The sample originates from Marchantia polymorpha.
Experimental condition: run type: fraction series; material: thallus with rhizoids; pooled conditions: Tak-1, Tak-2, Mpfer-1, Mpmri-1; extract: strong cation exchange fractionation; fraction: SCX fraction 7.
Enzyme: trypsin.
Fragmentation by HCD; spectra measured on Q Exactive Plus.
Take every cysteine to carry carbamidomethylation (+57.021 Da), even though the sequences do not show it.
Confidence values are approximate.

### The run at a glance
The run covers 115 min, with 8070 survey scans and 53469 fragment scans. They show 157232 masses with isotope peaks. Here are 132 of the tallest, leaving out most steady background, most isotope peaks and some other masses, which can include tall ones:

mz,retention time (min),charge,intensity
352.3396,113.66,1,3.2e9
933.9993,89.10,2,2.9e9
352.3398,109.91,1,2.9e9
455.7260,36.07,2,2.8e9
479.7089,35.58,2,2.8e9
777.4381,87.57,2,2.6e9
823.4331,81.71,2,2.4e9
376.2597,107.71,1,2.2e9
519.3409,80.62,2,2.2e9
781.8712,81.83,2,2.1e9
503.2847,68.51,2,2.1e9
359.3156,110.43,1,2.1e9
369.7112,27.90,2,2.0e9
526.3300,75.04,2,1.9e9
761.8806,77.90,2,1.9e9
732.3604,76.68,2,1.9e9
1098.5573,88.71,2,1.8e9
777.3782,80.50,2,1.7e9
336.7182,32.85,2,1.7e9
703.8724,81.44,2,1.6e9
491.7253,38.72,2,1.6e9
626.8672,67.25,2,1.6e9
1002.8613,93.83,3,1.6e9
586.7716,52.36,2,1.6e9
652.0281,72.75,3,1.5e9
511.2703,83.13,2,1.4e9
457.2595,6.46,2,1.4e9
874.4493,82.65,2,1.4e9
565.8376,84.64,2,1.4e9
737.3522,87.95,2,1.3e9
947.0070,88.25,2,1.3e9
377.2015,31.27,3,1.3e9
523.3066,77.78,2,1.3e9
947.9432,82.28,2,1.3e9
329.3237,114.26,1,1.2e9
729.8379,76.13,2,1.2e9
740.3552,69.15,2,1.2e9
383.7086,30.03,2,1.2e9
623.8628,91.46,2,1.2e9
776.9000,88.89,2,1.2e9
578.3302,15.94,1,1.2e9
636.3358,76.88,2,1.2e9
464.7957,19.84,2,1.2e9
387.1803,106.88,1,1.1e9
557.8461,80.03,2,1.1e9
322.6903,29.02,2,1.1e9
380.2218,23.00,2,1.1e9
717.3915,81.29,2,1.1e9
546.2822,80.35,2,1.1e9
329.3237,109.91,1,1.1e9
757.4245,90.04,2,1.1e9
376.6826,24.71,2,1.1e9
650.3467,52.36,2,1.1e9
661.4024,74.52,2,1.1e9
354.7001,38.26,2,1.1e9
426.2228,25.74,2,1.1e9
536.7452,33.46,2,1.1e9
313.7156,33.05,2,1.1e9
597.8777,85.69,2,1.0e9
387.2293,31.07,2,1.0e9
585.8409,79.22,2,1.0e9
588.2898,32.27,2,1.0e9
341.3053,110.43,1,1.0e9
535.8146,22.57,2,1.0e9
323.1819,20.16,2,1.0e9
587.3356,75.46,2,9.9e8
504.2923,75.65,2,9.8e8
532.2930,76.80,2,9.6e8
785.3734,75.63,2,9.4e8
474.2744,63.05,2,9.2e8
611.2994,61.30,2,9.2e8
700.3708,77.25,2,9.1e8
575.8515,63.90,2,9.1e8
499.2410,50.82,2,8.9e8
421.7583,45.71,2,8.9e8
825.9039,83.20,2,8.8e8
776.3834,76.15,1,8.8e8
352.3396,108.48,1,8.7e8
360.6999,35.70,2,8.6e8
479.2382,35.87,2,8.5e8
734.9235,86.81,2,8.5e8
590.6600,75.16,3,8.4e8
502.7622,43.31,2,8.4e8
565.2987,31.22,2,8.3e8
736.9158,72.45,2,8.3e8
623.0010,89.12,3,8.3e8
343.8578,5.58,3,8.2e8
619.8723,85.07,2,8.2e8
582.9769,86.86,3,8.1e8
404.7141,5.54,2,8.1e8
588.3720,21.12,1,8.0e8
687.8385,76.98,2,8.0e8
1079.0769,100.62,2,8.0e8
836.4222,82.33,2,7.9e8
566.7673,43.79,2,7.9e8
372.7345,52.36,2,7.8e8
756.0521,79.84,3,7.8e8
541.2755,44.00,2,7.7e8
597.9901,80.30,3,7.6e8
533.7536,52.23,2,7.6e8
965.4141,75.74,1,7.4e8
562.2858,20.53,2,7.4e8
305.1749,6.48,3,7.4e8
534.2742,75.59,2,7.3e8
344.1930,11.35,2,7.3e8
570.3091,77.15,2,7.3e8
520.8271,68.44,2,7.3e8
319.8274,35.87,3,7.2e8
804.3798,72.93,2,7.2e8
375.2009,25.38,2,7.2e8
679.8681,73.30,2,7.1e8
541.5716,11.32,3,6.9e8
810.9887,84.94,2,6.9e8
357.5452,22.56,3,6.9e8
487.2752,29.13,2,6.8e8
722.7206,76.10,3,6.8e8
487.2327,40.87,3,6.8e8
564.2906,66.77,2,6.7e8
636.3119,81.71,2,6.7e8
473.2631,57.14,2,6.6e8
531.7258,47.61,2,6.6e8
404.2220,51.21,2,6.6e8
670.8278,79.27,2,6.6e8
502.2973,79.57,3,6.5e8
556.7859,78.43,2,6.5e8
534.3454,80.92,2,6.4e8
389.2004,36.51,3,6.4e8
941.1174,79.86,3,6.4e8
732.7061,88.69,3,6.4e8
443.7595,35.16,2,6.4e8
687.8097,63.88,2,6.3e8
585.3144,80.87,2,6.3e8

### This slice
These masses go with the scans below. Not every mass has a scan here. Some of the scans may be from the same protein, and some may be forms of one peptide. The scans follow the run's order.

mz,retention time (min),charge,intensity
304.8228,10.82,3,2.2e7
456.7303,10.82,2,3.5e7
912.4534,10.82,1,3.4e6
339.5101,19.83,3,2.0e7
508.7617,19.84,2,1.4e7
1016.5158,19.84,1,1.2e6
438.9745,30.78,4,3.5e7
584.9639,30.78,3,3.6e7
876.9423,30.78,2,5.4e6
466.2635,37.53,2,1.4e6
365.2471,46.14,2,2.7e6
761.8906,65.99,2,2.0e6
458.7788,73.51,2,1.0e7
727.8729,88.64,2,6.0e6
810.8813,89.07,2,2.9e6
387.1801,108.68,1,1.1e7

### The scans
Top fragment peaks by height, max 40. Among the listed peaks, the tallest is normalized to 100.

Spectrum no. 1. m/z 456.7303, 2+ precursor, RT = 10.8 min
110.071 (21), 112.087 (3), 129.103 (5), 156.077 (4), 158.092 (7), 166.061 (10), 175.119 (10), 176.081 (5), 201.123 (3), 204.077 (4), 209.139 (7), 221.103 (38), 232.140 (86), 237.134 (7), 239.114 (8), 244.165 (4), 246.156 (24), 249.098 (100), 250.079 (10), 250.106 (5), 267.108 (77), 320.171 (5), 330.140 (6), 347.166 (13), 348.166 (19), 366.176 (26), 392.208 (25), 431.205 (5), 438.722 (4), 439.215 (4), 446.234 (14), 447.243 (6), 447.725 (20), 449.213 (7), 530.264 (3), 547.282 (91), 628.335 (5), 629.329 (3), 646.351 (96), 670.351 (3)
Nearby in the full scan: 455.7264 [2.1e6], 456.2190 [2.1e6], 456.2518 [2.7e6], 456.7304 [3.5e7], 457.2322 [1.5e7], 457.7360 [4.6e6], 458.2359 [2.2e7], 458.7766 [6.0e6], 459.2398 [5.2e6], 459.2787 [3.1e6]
Top hit: EHVTVDGR (prob. 99%)
From: FAD/NAD(P)-binding domain-containing protein (AXG93_3833s1250, A0A176VN79)
Annotation:
110.071,Imm-H
112.087,Imm-R-NH3
158.092,y1-NH3
175.119,y1
201.123,int VT
209.139,int HV-CO
232.140,y2
237.134,int HV
239.114,a2
249.098,b2-H2O
267.108,b2
330.140,y3-NH3
347.166,y3
348.166,b3-H2O
366.176,b3
392.208,y7++
446.234,y4
447.725,prec-H2O++
449.213,b4-H2O
547.282,y5
628.335,y6-H2O
629.329,y6-NH3
646.351,y6

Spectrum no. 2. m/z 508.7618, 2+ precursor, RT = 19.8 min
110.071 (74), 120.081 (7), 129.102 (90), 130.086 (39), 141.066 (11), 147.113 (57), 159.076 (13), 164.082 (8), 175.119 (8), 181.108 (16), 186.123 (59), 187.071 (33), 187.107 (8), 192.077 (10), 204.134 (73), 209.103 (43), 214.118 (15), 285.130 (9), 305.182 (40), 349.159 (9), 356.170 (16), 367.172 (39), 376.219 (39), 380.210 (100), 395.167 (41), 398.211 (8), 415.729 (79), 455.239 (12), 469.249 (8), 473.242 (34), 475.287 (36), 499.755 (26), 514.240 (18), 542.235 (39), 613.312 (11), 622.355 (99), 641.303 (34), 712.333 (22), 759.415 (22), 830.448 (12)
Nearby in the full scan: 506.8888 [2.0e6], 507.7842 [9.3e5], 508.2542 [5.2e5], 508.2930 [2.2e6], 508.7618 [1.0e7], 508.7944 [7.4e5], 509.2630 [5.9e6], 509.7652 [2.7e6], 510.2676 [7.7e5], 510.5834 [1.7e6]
Top hit: ADAHFVATGK (prob. 99%)
From: FAD/NAD(P)-binding domain-containing protein (AXG93_3833s1250, A0A176VN79)
Annotation:
110.071,Imm-H
120.081,Imm-F
129.102,y1-H2O
130.086,y1-NH3
147.113,y1
159.076,a2
181.108,int AH-CO
186.123,y2-H2O
187.071,b2
187.107,y2-NH3
204.134,y2
209.103,int AH
305.182,y3
356.170,int AHF
367.172,a4
376.219,y4
380.210,y7++
395.167,b4
415.729,y8++
455.239,int AHFV
473.242,y9++
475.287,y5
499.755,prec-H2O++
514.240,a5
542.235,b5
613.312,a6
622.355,y6
641.303,b6
712.333,b7
759.415,y7
830.448,y8

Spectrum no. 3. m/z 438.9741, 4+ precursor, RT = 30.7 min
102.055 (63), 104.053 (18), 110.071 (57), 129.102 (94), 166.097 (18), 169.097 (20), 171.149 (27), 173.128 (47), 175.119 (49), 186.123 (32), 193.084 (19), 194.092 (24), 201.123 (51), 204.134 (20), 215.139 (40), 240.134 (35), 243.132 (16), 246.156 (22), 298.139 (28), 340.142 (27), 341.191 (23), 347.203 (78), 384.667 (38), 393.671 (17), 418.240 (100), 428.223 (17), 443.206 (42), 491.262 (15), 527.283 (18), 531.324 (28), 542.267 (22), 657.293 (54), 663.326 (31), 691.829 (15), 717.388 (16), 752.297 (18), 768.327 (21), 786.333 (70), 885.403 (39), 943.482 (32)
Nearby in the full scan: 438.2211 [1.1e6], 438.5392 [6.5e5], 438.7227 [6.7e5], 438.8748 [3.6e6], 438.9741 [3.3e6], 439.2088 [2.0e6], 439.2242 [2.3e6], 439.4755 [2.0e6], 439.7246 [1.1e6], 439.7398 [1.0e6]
Top hit: LEKPAETVVEDNSHGK (prob. 99%)
From: YTH domain-containing protein (Mp_1g00140, A0AAF6AJV1)
Annotation:
102.055,Imm-E
110.071,Imm-H
129.102,y1-H2O
186.123,y2-H2O
204.134,y2
215.139,a2
243.132,b2
298.139,int PAE
341.191,y3
384.667,y7-H2O++
393.671,y7++
428.223,y4
443.206,y8++
542.267,y5
657.293,y6
663.326,b12++
691.829,y13++
768.327,y7-H2O
786.333,y7
885.403,y8

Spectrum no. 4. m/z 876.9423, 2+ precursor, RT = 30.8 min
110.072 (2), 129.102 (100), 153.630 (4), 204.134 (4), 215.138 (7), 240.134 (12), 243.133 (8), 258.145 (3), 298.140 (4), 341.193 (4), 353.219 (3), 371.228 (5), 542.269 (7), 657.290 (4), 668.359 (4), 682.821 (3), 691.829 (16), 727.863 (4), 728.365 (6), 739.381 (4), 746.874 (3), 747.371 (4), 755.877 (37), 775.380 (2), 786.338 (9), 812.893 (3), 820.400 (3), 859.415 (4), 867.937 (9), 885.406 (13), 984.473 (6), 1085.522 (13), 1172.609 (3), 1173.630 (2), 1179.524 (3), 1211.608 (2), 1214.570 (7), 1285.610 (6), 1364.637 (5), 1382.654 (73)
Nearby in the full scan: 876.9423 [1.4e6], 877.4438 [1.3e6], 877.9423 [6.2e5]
The same neutral mass as scan 3, in a different charge state and at about the same time. Shared peaks include that scan's b2, y2, y3, y5, y6, y7, y8 and y13++.
Top hit: LEKPAETVVEDNSHGK (prob. 99%)
From: YTH domain-containing protein (Mp_1g00140, A0AAF6AJV1)
Annotation:
110.072,Imm-H
129.102,y1-H2O
204.134,y2
215.138,a2
240.134,int EK-H2O
243.133,b2
258.145,int EK
298.140,int PAE
341.193,y3
353.219,b3-H2O
371.228,b3
542.269,y5
657.290,y6
668.359,b6
682.821,y13-H2O++
691.829,y13++
746.874,y14-H2O++
747.371,y14-NH3++
755.877,y14++
775.380,b14++
786.338,y7
820.400,y15++
867.937,prec-H2O++
885.406,y8
984.473,y9
1085.522,y10
1211.608,b11
1214.570,y11
1285.610,y12
1364.637,y13-H2O
1382.654,y13

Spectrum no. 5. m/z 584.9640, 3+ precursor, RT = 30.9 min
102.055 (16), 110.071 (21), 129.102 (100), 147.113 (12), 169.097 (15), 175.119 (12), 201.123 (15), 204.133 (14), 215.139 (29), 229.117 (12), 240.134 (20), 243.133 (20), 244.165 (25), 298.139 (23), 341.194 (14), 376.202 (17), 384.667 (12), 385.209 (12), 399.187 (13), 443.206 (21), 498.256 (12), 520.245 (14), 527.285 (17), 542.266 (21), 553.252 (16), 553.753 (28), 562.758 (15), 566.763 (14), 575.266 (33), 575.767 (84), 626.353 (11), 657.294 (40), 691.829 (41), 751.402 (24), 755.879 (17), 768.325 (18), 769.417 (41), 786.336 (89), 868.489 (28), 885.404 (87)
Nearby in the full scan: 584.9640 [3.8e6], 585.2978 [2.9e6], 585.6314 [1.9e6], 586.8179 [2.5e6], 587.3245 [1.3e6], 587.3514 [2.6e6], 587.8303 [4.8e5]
The same neutral mass as scan 4, in a different charge state and at about the same time. Recurring here: scan 4's y2, y3, y5, y6, y7, y8, y13++ and y14++.
Top hit: LEKPAETVVEDNSHGK (prob. 99%)
From: YTH domain-containing protein (Mp_1g00140, A0AAF6AJV1)
Annotation:
102.055,Imm-E
110.071,Imm-H
129.102,y1-H2O
147.113,y1
169.097,int PA
201.123,int TV
204.133,y2
215.139,a2
229.117,int VE
243.133,b2
298.139,int PAE
341.194,y3
376.202,b7-H2O++
384.667,y7-H2O++
385.209,b7++
399.187,int PAET
443.206,y8++
498.256,int PAETV
542.266,y5
657.294,y6
691.829,y13++
751.402,b7-H2O
755.879,y14++
768.325,y7-H2O
769.417,b7
786.336,y7
868.489,b8
885.404,y8

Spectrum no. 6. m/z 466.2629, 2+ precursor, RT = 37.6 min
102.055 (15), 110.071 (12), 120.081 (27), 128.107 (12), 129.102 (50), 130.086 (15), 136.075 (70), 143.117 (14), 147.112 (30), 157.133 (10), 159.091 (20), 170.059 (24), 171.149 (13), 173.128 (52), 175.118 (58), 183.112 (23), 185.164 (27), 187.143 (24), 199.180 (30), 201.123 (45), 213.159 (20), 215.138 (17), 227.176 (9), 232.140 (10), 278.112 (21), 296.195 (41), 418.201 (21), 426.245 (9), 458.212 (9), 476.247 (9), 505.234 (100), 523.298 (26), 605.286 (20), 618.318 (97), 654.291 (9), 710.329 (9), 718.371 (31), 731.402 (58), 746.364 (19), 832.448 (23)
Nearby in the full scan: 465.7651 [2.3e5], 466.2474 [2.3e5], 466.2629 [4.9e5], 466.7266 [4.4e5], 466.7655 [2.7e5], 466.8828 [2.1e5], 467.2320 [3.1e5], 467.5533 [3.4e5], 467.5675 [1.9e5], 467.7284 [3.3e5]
Top hit: VTIISGADR (prob. 99%)
From: FAD/NAD(P)-binding domain-containing protein (AXG93_3833s1250, A0A176VN79)
Annotation:
173.128,a2
175.118,y1
183.112,b2-H2O
187.143,int TI-CO
199.180,int II-CO
201.123,b2
215.138,int TI
227.176,int II
296.195,b3-H2O
418.201,y4
505.234,y5
618.318,y6
731.402,y7
832.448,y8

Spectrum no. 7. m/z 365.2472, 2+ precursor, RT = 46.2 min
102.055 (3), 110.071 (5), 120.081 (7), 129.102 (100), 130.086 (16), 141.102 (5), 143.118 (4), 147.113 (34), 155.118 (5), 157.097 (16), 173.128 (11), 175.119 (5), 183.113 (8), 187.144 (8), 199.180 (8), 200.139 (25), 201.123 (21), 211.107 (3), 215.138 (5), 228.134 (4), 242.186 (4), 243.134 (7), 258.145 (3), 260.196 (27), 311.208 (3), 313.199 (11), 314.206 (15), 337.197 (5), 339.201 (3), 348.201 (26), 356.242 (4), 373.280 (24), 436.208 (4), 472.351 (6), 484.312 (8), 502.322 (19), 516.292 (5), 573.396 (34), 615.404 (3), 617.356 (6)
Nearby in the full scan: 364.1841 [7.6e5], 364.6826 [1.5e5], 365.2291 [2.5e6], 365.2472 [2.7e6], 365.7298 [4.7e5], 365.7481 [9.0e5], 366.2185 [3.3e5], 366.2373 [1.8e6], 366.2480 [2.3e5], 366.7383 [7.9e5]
Top hit: GVTVILK (prob. 95%)
From: FAD/NAD(P)-binding domain-containing protein (AXG93_3833s1250, A0A176VN79)
Annotation:
129.102,a2
130.086,y1-NH3
147.113,y1
157.097,b2
173.128,int VT-CO
183.113,int VT-H2O
201.123,int VT
242.186,y2-H2O
258.145,b3
260.196,y2
314.206,int TVI
339.201,b4-H2O
356.242,prec-H2O++
373.280,y3
472.351,y4
573.396,y5

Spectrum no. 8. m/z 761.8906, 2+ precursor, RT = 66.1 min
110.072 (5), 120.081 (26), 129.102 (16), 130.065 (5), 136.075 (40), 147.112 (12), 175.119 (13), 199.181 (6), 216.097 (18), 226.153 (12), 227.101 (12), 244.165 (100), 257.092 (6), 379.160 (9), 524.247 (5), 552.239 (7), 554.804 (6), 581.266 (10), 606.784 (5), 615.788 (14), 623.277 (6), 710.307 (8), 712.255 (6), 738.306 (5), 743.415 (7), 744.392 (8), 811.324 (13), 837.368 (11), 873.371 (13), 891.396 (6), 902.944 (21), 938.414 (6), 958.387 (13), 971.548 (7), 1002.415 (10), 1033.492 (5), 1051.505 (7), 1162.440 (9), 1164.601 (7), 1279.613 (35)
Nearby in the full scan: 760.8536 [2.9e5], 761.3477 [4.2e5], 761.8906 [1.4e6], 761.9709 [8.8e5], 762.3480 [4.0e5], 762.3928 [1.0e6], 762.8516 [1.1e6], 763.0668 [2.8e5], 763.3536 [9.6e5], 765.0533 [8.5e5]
Top hit: GLEDHADVTLIDPK (prob. 99%)
From: FAD/NAD(P)-binding domain-containing protein (AXG93_3833s1250, A0A176VN79)
Annotation:
110.072,Imm-H
129.102,y1-H2O
147.112,y1
226.153,y2-H2O
244.165,y2
524.247,a5
552.239,b5
554.804,y10++
623.277,b6
710.307,a7
738.306,b7
837.368,b8
938.414,b9
971.548,y9
1033.492,b10-H2O
1051.505,b10
1164.601,b11
1279.613,b12

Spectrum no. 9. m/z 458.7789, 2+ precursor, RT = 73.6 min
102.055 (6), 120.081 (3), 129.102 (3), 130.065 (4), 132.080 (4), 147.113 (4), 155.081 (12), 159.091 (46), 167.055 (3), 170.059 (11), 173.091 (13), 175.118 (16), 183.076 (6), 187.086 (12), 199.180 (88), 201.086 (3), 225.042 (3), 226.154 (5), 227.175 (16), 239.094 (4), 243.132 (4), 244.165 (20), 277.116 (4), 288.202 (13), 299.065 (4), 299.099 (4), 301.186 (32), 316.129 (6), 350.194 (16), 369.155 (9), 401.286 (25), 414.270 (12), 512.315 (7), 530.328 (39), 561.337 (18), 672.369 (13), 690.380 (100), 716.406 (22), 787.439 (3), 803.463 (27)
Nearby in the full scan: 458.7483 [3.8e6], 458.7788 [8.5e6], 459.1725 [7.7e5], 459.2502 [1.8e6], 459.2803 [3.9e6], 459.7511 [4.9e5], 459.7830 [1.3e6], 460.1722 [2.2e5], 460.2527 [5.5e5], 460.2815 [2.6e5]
Top hit: LIEFLGPK (prob. 99%)
From: FAD/NAD(P)-binding domain-containing protein (AXG93_3833s1250, A0A176VN79)
Annotation:
102.055,Imm-E
120.081,Imm-F
129.102,y1-H2O
147.113,y1
155.081,int GP
199.180,a2
226.154,y2-H2O
227.175,b2
243.132,int IE
244.165,y2
277.116,int EF
301.186,y3
414.270,y4
561.337,y5
672.369,y6-H2O
690.380,y6
803.463,y7

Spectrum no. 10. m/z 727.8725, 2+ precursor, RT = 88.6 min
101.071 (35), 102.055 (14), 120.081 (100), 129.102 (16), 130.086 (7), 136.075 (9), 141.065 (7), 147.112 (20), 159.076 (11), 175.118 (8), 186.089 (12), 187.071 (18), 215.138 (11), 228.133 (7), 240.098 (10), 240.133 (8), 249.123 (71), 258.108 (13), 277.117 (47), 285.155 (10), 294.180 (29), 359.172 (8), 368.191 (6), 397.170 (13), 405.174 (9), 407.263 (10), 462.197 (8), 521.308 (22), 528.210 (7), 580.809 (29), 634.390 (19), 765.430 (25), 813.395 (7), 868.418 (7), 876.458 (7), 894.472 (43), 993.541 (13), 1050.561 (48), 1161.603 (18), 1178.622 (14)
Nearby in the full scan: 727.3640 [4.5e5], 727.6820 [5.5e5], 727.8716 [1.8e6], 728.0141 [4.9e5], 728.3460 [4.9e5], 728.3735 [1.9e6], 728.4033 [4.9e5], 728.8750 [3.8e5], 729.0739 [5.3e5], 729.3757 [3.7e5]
Top hit: FEQGVEMLNIFK (prob. 99%)
From: YTH domain-containing protein (Mp_1g00140, A0AAF6AJV1)
Annotation:
101.071,Imm-Q
102.055,Imm-E
120.081,Imm-F
129.102,y1-H2O
130.086,y1-NH3
147.112,y1
228.133,int LN
240.098,int EQ-H2O
249.123,a2
258.108,int EQ
277.117,b2
285.155,int QGV
294.180,y2
359.172,int MLN
405.174,b3
407.263,y3
462.197,b4
521.308,y4
580.809,y10-H2O++
634.390,y5
765.430,y6
876.458,y7-H2O
894.472,y7
993.541,y8
1050.561,y9
1161.603,y10-NH3
1178.622,y10

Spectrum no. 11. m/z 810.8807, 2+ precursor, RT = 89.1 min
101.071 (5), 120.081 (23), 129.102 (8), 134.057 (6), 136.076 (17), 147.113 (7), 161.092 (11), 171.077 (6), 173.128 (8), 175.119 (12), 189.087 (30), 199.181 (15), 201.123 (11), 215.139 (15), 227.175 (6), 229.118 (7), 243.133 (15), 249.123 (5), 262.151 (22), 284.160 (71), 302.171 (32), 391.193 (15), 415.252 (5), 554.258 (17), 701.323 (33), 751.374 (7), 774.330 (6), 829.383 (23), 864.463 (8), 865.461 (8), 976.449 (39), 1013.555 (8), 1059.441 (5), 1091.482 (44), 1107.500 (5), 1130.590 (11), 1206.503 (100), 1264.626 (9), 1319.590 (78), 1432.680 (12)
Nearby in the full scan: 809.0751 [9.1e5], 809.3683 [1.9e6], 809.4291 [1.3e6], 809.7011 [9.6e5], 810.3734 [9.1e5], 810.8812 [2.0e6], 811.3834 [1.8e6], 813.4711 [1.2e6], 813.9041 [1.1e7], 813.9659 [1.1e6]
Top hit: TSILDDFQFYESR (prob. 99%)
From: YTH domain-containing protein (Mp_1g00140, A0AAF6AJV1)
Annotation:
101.071,Imm-Q
120.081,Imm-F
136.076,Imm-Y
161.092,a2
171.077,b2-H2O
173.128,int SI-CO
175.119,y1
189.087,b2
199.181,int IL-CO
201.123,int SI
227.175,int IL
229.118,int LD
262.151,y2
284.160,b3-H2O
302.171,b3
391.193,y3
415.252,b4
554.258,y4
701.323,y5
829.383,y6
976.449,y7
1091.482,y8
1206.503,y9
1319.590,y10
1432.680,y11

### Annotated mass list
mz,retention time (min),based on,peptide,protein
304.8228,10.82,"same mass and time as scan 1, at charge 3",EHVTVDGR,FAD/NAD(P)-binding domain-containing protein (A0A176VN79)
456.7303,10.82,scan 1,EHVTVDGR,FAD/NAD(P)-binding domain-containing protein (A0A176VN79)
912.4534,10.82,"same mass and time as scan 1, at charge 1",EHVTVDGR,FAD/NAD(P)-binding domain-containing protein (A0A176VN79)
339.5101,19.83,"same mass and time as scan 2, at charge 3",ADAHFVATGK,FAD/NAD(P)-binding domain-containing protein (A0A176VN79)
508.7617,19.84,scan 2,ADAHFVATGK,FAD/NAD(P)-binding domain-containing protein (A0A176VN79)
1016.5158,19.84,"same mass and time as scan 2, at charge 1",ADAHFVATGK,FAD/NAD(P)-binding domain-containing protein (A0A176VN79)
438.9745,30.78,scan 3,LEKPAETVVEDNSHGK,YTH domain-containing protein (A0AAF6AJV1)
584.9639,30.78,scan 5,LEKPAETVVEDNSHGK,YTH domain-containing protein (A0AAF6AJV1)
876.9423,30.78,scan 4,LEKPAETVVEDNSHGK,YTH domain-containing protein (A0AAF6AJV1)
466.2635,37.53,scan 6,VTIISGADR,FAD/NAD(P)-binding domain-containing protein (A0A176VN79)
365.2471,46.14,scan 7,GVTVILK,FAD/NAD(P)-binding domain-containing protein (A0A176VN79)
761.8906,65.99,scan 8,GLEDHADVTLIDPK,FAD/NAD(P)-binding domain-containing protein (A0A176VN79)
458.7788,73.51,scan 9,LIEFLGPK,FAD/NAD(P)-binding domain-containing protein (A0A176VN79)
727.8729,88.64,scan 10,FEQGVEMLNIFK,YTH domain-containing protein (A0AAF6AJV1)
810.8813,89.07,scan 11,TSILDDFQFYESR,YTH domain-containing protein (A0AAF6AJV1)
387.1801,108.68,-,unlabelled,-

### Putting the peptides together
- Scans 1, 2, 6, 7, 8 and 9: 6 peptides of FAD/NAD(P)-binding domain-containing protein (AXG93_3833s1250, A0A176VN79). These scans cover residues 23-36, 159-175, 188-194, 218-227 and 242-249 of its 362 residues.
- Scans 3, 4, 5, 10 and 11: 3 peptides of YTH domain-containing protein (Mp_1g00140, A0AAF6AJV1). These scans cover residues 588-599, 605-617 and 680-695 of its 778 residues.